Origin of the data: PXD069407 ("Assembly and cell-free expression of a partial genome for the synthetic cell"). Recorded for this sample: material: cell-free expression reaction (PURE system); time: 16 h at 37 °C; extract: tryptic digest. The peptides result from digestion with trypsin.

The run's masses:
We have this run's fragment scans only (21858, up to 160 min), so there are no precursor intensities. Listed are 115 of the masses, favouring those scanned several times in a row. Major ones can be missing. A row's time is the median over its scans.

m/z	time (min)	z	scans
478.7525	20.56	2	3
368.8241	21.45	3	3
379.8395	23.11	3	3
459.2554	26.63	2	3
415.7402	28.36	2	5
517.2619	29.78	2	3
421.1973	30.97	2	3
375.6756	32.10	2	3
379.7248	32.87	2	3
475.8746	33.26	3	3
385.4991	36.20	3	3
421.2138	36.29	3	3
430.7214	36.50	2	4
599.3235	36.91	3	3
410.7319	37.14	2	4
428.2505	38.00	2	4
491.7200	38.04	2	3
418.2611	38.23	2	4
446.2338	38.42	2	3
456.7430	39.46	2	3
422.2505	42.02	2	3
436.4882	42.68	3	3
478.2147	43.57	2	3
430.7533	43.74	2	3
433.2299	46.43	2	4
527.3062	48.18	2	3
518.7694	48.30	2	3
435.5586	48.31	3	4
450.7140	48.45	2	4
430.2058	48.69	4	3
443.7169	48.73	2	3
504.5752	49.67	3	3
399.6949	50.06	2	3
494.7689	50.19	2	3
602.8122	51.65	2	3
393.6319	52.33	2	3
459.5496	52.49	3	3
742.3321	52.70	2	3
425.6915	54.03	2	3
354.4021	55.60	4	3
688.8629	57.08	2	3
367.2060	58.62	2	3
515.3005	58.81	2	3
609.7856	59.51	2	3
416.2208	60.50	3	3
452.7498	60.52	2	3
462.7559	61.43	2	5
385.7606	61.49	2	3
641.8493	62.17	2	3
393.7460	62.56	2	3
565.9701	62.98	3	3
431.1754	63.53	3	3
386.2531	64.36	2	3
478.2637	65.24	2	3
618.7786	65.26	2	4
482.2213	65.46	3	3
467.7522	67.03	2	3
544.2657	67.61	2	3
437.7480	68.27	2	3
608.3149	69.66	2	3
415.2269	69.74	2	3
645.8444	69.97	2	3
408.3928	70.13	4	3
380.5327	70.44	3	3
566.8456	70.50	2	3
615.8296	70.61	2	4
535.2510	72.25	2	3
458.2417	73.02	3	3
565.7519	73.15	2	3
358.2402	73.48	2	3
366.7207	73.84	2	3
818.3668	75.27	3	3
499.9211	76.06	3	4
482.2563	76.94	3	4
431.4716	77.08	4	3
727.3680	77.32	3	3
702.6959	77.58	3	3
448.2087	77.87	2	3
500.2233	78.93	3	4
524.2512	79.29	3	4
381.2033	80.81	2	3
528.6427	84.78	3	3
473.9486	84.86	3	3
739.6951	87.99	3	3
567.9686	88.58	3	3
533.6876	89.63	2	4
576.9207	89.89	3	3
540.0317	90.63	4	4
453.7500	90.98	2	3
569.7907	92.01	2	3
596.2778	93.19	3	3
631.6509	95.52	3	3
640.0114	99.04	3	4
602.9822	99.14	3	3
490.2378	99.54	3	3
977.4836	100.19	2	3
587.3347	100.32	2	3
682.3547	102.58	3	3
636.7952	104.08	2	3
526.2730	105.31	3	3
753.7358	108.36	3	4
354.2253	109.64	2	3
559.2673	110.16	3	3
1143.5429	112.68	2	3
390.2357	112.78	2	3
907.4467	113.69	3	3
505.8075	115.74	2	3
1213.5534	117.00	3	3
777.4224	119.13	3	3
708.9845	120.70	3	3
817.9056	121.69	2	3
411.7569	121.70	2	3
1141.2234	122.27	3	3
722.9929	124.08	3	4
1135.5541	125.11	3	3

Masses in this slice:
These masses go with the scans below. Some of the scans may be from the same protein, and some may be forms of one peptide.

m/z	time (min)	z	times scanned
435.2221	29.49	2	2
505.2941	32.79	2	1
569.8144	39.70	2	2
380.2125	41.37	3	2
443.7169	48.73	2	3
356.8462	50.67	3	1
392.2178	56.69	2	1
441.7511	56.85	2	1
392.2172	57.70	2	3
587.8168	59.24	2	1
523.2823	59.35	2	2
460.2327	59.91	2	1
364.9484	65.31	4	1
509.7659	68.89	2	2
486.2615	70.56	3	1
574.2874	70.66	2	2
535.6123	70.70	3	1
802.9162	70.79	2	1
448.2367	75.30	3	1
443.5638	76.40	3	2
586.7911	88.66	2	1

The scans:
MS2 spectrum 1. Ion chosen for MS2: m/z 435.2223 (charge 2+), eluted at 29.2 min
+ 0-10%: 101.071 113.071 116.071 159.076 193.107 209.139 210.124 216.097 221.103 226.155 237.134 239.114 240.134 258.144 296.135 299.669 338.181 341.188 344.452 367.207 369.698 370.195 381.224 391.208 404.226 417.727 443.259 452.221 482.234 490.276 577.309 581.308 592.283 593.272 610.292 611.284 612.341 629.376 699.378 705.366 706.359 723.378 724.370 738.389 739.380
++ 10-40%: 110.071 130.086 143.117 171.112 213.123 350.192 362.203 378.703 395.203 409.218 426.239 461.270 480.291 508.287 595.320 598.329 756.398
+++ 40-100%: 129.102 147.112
Best match: EKGEVNPP - very low
What each peak is: y1+ = 116.07, y2+ = 213.12, y4+ = 426.24, b2+ = 258.14, y7-NH3+ = 723.38, b2-H2O+ = 240.13

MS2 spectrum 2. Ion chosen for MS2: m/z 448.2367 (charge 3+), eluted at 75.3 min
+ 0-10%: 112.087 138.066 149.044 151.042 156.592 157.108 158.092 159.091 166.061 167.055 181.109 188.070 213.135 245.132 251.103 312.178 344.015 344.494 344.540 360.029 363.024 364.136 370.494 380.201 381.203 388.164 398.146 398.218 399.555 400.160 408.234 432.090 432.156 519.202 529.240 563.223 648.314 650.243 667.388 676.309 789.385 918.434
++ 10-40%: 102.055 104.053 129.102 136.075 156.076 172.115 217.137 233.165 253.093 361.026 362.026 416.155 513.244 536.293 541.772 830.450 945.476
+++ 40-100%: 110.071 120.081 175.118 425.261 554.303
Best match: unassigned

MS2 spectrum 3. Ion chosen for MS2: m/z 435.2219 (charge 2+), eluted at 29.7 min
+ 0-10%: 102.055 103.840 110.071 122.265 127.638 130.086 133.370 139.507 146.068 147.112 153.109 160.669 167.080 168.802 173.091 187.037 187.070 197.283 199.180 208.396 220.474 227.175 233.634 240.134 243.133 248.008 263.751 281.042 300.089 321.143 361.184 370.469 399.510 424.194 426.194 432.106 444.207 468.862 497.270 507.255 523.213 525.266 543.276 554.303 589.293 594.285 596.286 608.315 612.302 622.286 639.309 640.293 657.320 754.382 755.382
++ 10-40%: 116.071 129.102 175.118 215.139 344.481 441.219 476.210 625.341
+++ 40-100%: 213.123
Best match: EKGEVNPP - very high
What each peak is: y1+ = 116.07, y2+ = 213.12, y6+ = 612.30, b4+ = 444.21, b5+ = 543.28, b6+ = 657.32, b7+ = 754.38, y6-H2O+ = 594.29, b2-H2O+ = 240.13, b4-H2O+ = 426.19, b5-H2O+ = 525.27, b6-H2O+ = 639.31, b6-NH3+ = 640.29, a1+ = 102.06

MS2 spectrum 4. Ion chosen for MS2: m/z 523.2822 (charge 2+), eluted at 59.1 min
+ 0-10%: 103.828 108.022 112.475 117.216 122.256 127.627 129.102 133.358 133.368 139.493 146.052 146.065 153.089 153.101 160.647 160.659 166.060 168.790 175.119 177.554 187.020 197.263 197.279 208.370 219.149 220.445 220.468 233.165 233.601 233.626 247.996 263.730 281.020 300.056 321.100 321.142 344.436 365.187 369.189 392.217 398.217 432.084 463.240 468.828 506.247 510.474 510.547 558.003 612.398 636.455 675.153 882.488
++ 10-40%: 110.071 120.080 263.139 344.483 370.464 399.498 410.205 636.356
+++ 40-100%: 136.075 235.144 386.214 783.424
Best match: YVFIHGGPR - very high
What each peak is: y1+ = 175.12, y4+ = 386.21, y6+ = 636.36, y7+ = 783.42, y7++ = 392.22, y8+ = 882.49, b2+ = 263.14, b3+ = 410.21, y4-NH3+ = 369.19, y5-NH3+ = 506.25, a2+ = 235.14, FIH internal = 398.22, H immonium = 110.07, F immonium = 120.08, Y immonium = 136.08

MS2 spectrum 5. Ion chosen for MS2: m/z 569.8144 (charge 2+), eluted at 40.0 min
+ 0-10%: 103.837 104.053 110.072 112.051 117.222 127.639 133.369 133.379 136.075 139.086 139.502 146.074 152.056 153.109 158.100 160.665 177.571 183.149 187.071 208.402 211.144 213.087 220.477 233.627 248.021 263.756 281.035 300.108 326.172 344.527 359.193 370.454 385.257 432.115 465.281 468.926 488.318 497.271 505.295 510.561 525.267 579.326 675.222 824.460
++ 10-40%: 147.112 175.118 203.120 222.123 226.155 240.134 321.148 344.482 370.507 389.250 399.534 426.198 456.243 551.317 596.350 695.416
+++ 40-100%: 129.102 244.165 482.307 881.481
Compared with scan 3, the neutral mass is about 269.18 Da heavier. Moved by the same mass: scan 3's y1+ to 385.26 (y3+ here), y2+ to 482.31 (y4+ here), y6+ to 881.48 (y8+ here).
Best match: EKGEVNPPLR - very high
What each peak is: y1+ = 175.12, y3+ = 385.26, y4+ = 482.31, y5+ = 596.35, y6+ = 695.42, y7+ = 824.46, y8+ = 881.48, y9++ = 505.30, y4-NH3+ = 465.28, y5-NH3+ = 579.33, b2-H2O+ = 240.13, b4-H2O+ = 426.20, b5-H2O+ = 525.27

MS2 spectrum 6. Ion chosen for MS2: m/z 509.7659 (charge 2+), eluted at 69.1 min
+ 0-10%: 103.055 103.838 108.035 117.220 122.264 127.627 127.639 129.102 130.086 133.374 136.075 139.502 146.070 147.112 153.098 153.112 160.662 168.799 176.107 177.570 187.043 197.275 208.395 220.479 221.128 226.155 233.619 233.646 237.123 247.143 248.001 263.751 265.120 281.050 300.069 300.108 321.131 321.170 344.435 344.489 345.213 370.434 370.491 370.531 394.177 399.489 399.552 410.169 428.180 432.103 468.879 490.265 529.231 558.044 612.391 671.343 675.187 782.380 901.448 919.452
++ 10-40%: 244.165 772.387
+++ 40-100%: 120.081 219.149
Best match: VFTYYTPK - very high
What each peak is: y1+ = 147.11, y2+ = 244.17, y3+ = 345.21, y5+ = 671.34, y6+ = 772.39, y7+ = 919.45, b2+ = 247.14, y1-H2O+ = 129.10, y1-NH3+ = 130.09, y2-H2O+ = 226.16, y4-H2O+ = 490.27, y7-H2O+ = 901.45, a2+ = 219.15, TY-CO internal = 237.12, TY internal = 265.12, TYY-H2O internal = 410.17, TYY internal = 428.18, TYYT internal = 529.23, F immonium = 120.08, Y immonium = 136.08

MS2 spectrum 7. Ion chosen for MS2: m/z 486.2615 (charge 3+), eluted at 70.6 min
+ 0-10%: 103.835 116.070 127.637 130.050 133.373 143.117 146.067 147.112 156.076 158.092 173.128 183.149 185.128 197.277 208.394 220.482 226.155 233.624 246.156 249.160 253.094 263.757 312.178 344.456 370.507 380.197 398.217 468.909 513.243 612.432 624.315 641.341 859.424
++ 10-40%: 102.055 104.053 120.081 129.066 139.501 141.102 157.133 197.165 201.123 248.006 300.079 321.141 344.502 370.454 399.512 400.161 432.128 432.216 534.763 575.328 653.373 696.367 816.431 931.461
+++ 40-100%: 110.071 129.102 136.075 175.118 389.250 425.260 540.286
Best match: KLFHDYLDLHR - very high
What each peak is: y1+ = 175.12, y2+ = 312.18, y3+ = 425.26, y4+ = 540.29, y5+ = 653.37, y6+ = 816.43, y7+ = 931.46, y8++ = 534.76, b3+ = 389.25, b5+ = 641.34, y1-NH3+ = 158.09, b5-NH3+ = 624.32, HD internal = 253.09, LFH internal = 398.22, FHD internal = 400.16, LFHD internal = 513.24, H immonium = 110.07, F immonium = 120.08, Y immonium = 136.08

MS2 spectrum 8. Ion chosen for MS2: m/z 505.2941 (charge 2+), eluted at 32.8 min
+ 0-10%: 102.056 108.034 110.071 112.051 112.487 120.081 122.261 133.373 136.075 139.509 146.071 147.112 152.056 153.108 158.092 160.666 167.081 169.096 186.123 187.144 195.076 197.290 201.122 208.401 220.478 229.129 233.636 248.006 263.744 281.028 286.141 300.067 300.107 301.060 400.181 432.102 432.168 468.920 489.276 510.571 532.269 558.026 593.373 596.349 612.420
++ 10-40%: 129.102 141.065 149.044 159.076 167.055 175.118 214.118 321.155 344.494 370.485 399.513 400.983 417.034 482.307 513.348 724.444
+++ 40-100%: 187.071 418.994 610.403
Best match: unassigned

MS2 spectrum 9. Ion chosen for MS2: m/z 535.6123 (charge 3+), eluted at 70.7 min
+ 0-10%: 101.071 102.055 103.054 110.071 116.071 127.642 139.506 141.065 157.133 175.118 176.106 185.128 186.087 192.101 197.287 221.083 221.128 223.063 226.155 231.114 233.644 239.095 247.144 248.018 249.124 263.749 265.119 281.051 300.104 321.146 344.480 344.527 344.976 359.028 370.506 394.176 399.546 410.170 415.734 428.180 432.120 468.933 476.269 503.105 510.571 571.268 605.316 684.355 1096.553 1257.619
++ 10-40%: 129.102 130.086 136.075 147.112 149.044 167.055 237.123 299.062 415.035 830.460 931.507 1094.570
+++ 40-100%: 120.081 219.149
Compared with scan 6, this peptide measures about 586.30 Da heavier. The peaks in common include scan 6's b2+ and y1+. Shifted by that mass: that scan's y2+ to 830.46 (y7+ here), y3+ to 931.51 (y8+ here), y5+ to 1257.62 (y10+ here).
Best match: VFTYYTPKEESIK - very high
What each peak is: y1+ = 147.11, y4+ = 476.27, y5+ = 605.32, y7+ = 830.46, y7++ = 415.73, y8+ = 931.51, y9+ = 1094.57, y10+ = 1257.62, b2+ = 247.14, y1-H2O+ = 129.10, y1-NH3+ = 130.09, a2+ = 219.15, FT-CO internal = 221.13, PK internal = 226.16, FT-H2O internal = 231.11, TY-CO internal = 237.12, FT internal = 249.12, TY internal = 265.12, TYY-H2O internal = 410.17, TYY internal = 428.18, PKEES internal = 571.27, PKEESI internal = 684.36, E immonium = 102.06, F immonium = 120.08, Y immonium = 136.08

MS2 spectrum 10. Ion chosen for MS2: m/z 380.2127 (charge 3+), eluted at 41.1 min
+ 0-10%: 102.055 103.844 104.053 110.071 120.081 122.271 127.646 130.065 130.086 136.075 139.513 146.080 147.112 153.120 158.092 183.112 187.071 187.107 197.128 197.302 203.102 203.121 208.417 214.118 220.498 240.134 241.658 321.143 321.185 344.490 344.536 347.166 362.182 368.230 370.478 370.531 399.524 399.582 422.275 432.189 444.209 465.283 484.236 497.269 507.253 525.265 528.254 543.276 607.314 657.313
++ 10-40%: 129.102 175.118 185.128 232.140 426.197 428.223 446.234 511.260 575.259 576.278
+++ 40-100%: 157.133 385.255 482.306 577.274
The same neutral mass as scan 5, at another charge. Shared peaks include scan 5's y1+, y3+ and y4+.
Best match: EKGEVNPPLR - very high
What each peak is: y1+ = 175.12, y3+ = 385.26, y4+ = 482.31, y4++ = 241.66, b4+ = 444.21, b5+ = 543.28, b6+ = 657.31, y1-NH3+ = 158.09, y3-NH3+ = 368.23, y4-NH3+ = 465.28, b2-H2O+ = 240.13, b4-H2O+ = 426.20, b5-H2O+ = 525.27, a1+ = 102.06

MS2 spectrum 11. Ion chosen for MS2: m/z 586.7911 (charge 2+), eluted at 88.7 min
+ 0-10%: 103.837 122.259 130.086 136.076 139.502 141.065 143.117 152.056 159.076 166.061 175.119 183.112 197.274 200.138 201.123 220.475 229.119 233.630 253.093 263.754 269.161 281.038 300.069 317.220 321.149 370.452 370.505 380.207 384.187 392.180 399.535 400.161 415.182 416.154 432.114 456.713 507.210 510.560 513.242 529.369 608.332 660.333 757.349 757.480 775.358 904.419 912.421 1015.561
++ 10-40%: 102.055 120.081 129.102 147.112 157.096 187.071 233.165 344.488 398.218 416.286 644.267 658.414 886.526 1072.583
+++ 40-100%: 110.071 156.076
Best match: LFHDYLDLH - very high
What each peak is: y1+ = 156.08, y2+ = 269.16, y3+ = 384.19, y5+ = 660.33, y6+ = 775.36, y7+ = 912.42, y7++ = 456.71, b3+ = 398.22, b4+ = 513.24, b7+ = 904.42, y6-H2O+ = 757.35, b3-H2O+ = 380.21, a2+ = 233.17, LD-CO internal = 201.12, LD internal = 229.12, HD internal = 253.09, DYL internal = 392.18, FHD internal = 400.16, HDY internal = 416.15, DYLD internal = 507.21, H immonium = 110.07, F immonium = 120.08, Y immonium = 136.08

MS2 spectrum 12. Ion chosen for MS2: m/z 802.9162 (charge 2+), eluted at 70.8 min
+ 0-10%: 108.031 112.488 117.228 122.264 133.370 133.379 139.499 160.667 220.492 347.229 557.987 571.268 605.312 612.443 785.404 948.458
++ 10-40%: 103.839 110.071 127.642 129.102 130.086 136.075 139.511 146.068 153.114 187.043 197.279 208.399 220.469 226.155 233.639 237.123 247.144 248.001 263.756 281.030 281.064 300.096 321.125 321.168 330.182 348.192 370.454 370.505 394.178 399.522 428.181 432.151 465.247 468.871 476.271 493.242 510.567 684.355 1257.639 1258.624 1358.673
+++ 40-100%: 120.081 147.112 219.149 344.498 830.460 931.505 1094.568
The same neutral mass as scan 9, in a different charge state and at about the same time. Shared peaks include scan 9's b2+, y1+, y4+, y5+, y7+, y8+, y9+ and y10+.
Best match: VFTYYTPKEESIK - very high
What each peak is: y1+ = 147.11, y3+ = 347.23, y4+ = 476.27, y5+ = 605.31, y7+ = 830.46, y8+ = 931.51, y9+ = 1094.57, y10+ = 1257.64, y11+ = 1358.67, b2+ = 247.14, b3+ = 348.19, y1-H2O+ = 129.10, y1-NH3+ = 130.09, b3-H2O+ = 330.18, b4-H2O+ = 493.24, a2+ = 219.15, PK internal = 226.16, TYY internal = 428.18, PKEES internal = 571.27, PKEESI internal = 684.36, F immonium = 120.08, Y immonium = 136.08

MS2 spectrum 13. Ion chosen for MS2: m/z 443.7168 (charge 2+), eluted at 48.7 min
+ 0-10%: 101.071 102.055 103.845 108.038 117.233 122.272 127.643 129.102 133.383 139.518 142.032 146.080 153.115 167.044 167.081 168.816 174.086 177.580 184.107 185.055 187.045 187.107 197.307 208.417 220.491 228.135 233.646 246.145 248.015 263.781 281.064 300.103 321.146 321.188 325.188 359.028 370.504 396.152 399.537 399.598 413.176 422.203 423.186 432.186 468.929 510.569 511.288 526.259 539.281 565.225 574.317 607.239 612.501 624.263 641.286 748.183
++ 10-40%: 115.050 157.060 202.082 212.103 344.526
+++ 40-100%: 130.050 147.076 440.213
Best match: SNPNLDVQ - very high
What each peak is: y1+ = 147.08, y2+ = 246.15, b2+ = 202.08, b4+ = 413.18, b5+ = 526.26, b6+ = 641.29, y1-NH3+ = 130.05, y2-H2O+ = 228.14, b2-NH3+ = 185.06, b4-NH3+ = 396.15, b6-NH3+ = 624.26, a2+ = 174.09, NP-CO internal = 184.11, NP internal = 212.10, PNL internal = 325.19, PNLD internal = 440.21, PNLDV internal = 539.28, Q immonium = 101.07

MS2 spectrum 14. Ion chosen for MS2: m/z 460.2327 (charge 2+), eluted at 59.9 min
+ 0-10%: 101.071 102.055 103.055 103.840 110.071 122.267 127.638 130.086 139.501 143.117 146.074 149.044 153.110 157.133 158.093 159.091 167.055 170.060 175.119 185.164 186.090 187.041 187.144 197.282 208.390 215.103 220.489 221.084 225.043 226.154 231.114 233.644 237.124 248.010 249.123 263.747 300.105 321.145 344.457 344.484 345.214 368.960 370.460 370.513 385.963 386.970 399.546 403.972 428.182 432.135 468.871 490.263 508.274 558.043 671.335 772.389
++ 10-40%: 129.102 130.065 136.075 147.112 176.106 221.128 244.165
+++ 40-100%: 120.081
Compared with scan 6, the neutral mass is about 99.07 Da lighter. The peaks in common include that scan's y1+, y2+, y3+, y5+ and y6+.
Best match: FTYYTPK - very high
What each peak is: y1+ = 147.11, y2+ = 244.17, y3+ = 345.21, y4+ = 508.27, y5+ = 671.34, y6+ = 772.39, b2+ = 249.12, y1-H2O+ = 129.10, y1-NH3+ = 130.09, y2-H2O+ = 226.15, y4-H2O+ = 490.26, b2-H2O+ = 231.11, a2+ = 221.13, TYY internal = 428.18, F immonium = 120.08, Y immonium = 136.08

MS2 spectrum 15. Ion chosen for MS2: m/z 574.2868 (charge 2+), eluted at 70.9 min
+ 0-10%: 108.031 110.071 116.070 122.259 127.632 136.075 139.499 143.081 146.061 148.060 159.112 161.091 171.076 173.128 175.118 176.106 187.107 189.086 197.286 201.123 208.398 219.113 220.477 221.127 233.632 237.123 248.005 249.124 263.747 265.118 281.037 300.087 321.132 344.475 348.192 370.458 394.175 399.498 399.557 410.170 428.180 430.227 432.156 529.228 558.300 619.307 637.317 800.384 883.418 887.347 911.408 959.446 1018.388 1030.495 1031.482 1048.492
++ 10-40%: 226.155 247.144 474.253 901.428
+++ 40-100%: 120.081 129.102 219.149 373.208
Compared with scan 6, this peptide measures about 129.04 Da heavier. Shared peaks include that scan's b2+. Shifted by that mass: that scan's y2+ to 373.21 (y3+ here), y3+ to 474.25 (y4+ here), y5+ to 800.38 (y6+ here), y6+ to 901.43 (y7+ here), y7+ to 1048.49 (y8+ here).
Best match: VFTYYTPKE - very high
What each peak is: y1+ = 148.06, y3+ = 373.21, y4+ = 474.25, y5+ = 637.32, y6+ = 800.38, y7+ = 901.43, y8+ = 1048.49, b2+ = 247.14, b3+ = 348.19, y5-H2O+ = 619.31, y7-H2O+ = 883.42, y8-H2O+ = 1030.50, y8-NH3+ = 1031.48, a2+ = 219.15, FT-CO internal = 221.13, PK internal = 226.16, TY-CO internal = 237.12, FT internal = 249.12, TY internal = 265.12, TYY-H2O internal = 410.17, TYY internal = 428.18, TYYT internal = 529.23, F immonium = 120.08, Y immonium = 136.08

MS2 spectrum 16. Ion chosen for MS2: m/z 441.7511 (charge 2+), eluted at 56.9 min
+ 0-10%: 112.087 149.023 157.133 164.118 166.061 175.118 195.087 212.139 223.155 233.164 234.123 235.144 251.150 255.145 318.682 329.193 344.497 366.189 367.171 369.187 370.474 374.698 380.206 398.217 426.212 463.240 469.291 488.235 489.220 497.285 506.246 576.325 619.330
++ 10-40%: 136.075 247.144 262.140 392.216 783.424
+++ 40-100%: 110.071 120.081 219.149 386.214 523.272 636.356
Relative to scan 4, this peptide measures about 163.06 Da lighter. The peaks in common include that scan's y1+, y4+, y6+, y7+ and y7++. Moved by the same mass: scan 4's b3+ to 247.14 (b2+ here).
Best match: VFIHGGPR - very high
What each peak is: y1+ = 175.12, y3+ = 329.19, y4+ = 386.21, y5+ = 523.27, y5++ = 262.14, y6+ = 636.36, y6++ = 318.68, y7+ = 783.42, y7++ = 392.22, b2+ = 247.14, b4+ = 497.29, y2-NH3+ = 255.15, y4-NH3+ = 369.19, y5-NH3+ = 506.25, y6-NH3+ = 619.33, a2+ = 219.15, a4+ = 469.29, HG internal = 195.09, IH-CO internal = 223.16, IH internal = 251.15, FIH internal = 398.22, H immonium = 110.07, R-NH3 immonium = 112.09, F immonium = 120.08

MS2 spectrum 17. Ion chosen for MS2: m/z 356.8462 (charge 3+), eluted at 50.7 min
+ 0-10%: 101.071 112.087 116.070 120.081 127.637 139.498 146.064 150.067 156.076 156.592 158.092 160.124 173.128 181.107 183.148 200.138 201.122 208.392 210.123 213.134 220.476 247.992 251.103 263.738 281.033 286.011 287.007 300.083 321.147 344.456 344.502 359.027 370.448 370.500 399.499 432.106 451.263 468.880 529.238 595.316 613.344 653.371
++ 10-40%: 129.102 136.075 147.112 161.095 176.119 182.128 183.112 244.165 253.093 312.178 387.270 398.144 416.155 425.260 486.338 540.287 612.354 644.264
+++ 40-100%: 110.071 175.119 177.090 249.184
Relative to scan 7, the neutral mass is about 388.25 Da lighter. Recurring here: scan 7's y1+, y2+, y3+, y4+ and y5+. Shifted by that mass: that scan's b5+ to 253.09 (b2+ here).
Best match: HDYLDLHR - very high
What each peak is: y1+ = 175.12, y2+ = 312.18, y2++ = 156.59, y3+ = 425.26, y3++ = 213.13, y4+ = 540.29, y5+ = 653.37, b2+ = 253.09, b3+ = 416.16, b4+ = 529.24, b5+ = 644.26, y1-NH3+ = 158.09, b3-H2O+ = 398.14, H immonium = 110.07, R-NH3 immonium = 112.09, Y immonium = 136.08

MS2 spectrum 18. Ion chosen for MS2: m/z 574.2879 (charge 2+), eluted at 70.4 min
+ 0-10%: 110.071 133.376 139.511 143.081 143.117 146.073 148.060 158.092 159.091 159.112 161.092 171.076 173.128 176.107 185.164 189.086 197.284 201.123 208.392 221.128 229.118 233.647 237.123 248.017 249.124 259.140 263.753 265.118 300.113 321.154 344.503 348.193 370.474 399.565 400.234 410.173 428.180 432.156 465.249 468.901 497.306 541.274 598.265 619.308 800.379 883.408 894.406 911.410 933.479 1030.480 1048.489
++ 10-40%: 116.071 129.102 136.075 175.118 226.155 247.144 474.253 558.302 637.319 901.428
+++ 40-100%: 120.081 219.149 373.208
Same precursor as scan 15. Recurring here: scan 15's b3+, y1+, y3+, y4+, y5+, y6+, y7+ and y8+.
Best match: VFTYYTPKE - very high
What each peak is: y1+ = 148.06, y3+ = 373.21, y4+ = 474.25, y5+ = 637.32, y6+ = 800.38, y7+ = 901.43, y8+ = 1048.49, b2+ = 247.14, b3+ = 348.19, y4-NH3++ = 229.12, y5-H2O+ = 619.31, y7-H2O+ = 883.41, y8-H2O+ = 1030.48, a2+ = 219.15, FT-CO internal = 221.13, PK internal = 226.16, TY-CO internal = 237.12, FT internal = 249.12, TY internal = 265.12, TYY-H2O internal = 410.17, TYY internal = 428.18, F immonium = 120.08, Y immonium = 136.08

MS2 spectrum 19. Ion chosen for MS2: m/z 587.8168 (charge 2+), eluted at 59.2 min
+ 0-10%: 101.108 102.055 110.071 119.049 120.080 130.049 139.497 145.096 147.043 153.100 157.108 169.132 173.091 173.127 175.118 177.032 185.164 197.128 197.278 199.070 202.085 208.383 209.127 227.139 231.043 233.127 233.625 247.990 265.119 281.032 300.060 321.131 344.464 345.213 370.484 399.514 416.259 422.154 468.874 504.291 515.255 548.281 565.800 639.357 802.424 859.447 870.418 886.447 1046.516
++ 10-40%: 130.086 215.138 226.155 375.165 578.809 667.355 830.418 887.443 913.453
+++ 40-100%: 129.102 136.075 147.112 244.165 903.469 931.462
Against scan 6, the neutral mass is about 156.10 Da heavier. The peaks in common include scan 6's y1+, y2+ and y3+.
Best match: RVFTYYTPK - very high
What each peak is: y1+ = 147.11, y2+ = 244.17, y3+ = 345.21, b4+ = 504.29, b5+ = 667.36, b6+ = 830.42, b7+ = 931.46, y1-H2O+ = 129.10, y1-NH3+ = 130.09, y2-H2O+ = 226.16, y2-NH3+ = 227.14, b7-H2O+ = 913.45, a5+ = 639.36, a6+ = 802.42, a7+ = 903.47, prec-H2O++ = 578.81, TY internal = 265.12, K immonium = 101.11, F immonium = 120.08, Y immonium = 136.08

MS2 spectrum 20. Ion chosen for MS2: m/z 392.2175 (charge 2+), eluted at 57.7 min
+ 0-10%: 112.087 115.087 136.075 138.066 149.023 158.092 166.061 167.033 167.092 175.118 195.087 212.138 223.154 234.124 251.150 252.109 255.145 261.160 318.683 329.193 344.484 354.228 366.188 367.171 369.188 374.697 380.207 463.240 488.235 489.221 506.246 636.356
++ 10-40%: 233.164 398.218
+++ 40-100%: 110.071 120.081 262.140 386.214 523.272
Against scan 16, this peptide measures about 99.07 Da lighter. Recurring here: that scan's y1+, y3+, y4+, y5+, y5++, y6+ and y6++. Moved by the same mass: scan 16's b4+ to 398.22 (b3+ here).
Best match: FIHGGPR - very high
What each peak is: y1+ = 175.12, y3+ = 329.19, y4+ = 386.21, y5+ = 523.27, y5++ = 262.14, y6+ = 636.36, y6++ = 318.68, b2+ = 261.16, b3+ = 398.22, y1-NH3+ = 158.09, y2-NH3+ = 255.15, y4-NH3+ = 369.19, y5-NH3+ = 506.25, b3-H2O+ = 380.21, a2+ = 233.16, HG-CO internal = 167.09, HG internal = 195.09, IH-CO internal = 223.15, IH internal = 251.15, HGG internal = 252.11, H immonium = 110.07, R-NH3 immonium = 112.09, F immonium = 120.08

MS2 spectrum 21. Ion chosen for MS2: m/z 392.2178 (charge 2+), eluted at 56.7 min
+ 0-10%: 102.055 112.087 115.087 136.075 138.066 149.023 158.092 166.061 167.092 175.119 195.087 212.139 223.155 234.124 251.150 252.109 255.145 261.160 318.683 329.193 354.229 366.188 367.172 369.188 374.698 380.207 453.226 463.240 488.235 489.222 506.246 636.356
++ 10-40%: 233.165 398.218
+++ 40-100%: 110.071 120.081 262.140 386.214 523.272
Same precursor as scan 20. The peaks in common include that scan's b3+, y1+, y3+, y4+, y5+, y5++, y6+ and y6++.
Best match: FIHGGPR - very high
What each peak is: y1+ = 175.12, y3+ = 329.19, y4+ = 386.21, y5+ = 523.27, y5++ = 262.14, y6+ = 636.36, y6++ = 318.68, b2+ = 261.16, b3+ = 398.22, y1-NH3+ = 158.09, y2-NH3+ = 255.15, y4-NH3+ = 369.19, y5-NH3+ = 506.25, b3-H2O+ = 380.21, a2+ = 233.17, HG-CO internal = 167.09, HG internal = 195.09, IH-CO internal = 223.16, IH internal = 251.15, HGG internal = 252.11, H immonium = 110.07, R-NH3 immonium = 112.09, F immonium = 120.08

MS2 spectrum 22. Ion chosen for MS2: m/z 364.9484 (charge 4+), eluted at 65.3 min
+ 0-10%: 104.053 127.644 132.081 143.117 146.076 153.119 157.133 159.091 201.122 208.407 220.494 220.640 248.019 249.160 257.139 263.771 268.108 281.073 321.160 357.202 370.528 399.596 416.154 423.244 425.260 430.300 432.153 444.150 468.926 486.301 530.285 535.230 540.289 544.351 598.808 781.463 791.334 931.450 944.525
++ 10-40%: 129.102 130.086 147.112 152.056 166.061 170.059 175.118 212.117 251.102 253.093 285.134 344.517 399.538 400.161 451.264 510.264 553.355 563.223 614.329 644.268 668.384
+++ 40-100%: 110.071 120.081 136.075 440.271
Best match: unidentified

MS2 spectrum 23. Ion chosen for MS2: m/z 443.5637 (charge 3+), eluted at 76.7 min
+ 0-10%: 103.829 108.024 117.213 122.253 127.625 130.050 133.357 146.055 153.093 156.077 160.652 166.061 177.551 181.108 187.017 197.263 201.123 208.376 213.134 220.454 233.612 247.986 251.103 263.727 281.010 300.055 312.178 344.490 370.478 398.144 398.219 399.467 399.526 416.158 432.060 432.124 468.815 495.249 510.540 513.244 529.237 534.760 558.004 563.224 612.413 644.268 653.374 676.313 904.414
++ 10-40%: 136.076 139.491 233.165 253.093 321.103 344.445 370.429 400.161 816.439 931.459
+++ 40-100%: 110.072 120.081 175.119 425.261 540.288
Compared with scan 7, this peptide measures about 128.09 Da lighter. Shared peaks include scan 7's y1+, y2+, y3+, y4+, y5+, y6+, y7+ and y8++. Shifted by that mass: that scan's b5+ to 513.24 (b4+ here).
Best match: LFHDYLDLHR - very high
What each peak is: y1+ = 175.12, y2+ = 312.18, y3+ = 425.26, y3++ = 213.13, y4+ = 540.29, y5+ = 653.37, y6+ = 816.44, y7+ = 931.46, y8++ = 534.76, b3+ = 398.22, b4+ = 513.24, b5+ = 676.31, b7+ = 904.41, a2+ = 233.17, HD internal = 253.09, FHD internal = 400.16, HDY internal = 416.16, HDYL internal = 529.24, FHDY internal = 563.22, H immonium = 110.07, F immonium = 120.08, Y immonium = 136.08

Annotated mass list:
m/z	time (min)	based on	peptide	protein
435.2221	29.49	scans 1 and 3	EKGEVNPP	plsB
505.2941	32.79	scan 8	no label	-
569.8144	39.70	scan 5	EKGEVNPPLR	plsB
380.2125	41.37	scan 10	EKGEVNPPLR	plsB
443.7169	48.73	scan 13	SNPNLDVQ	plsB
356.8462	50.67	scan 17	HDYLDLHR	plsB
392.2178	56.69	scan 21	FIHGGPR	plsB
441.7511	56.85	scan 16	VFIHGGPR	plsB
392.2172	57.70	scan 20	FIHGGPR	plsB
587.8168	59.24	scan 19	RVFTYYTPK	plsB
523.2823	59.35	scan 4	YVFIHGGPR	plsB
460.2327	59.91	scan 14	FTYYTPK	plsB
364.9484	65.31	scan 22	no label	-
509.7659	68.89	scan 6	VFTYYTPK	plsB
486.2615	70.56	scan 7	KLFHDYLDLHR	plsB
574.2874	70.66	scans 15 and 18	VFTYYTPKE	plsB
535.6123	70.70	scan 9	VFTYYTPKEESIK	plsB
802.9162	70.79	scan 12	VFTYYTPKEESIK	plsB
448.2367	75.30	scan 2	no label	-
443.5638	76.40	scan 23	LFHDYLDLHR	plsB
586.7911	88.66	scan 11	LFHDYLDLH	plsB

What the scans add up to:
- Scans 3, 4, 5, 6, 7, 9, 10, 11, 12, 13, 14, 15, 16, 17, 18, 19, 20, 21 and 23: 15 peptides of Glycerol-3-phosphate acyltransferase (plsB, P0A7A7, Escherichia coli). These scans cover residues 82-121 and 136-145 of its 807 residues. Scan 1 may belong here too.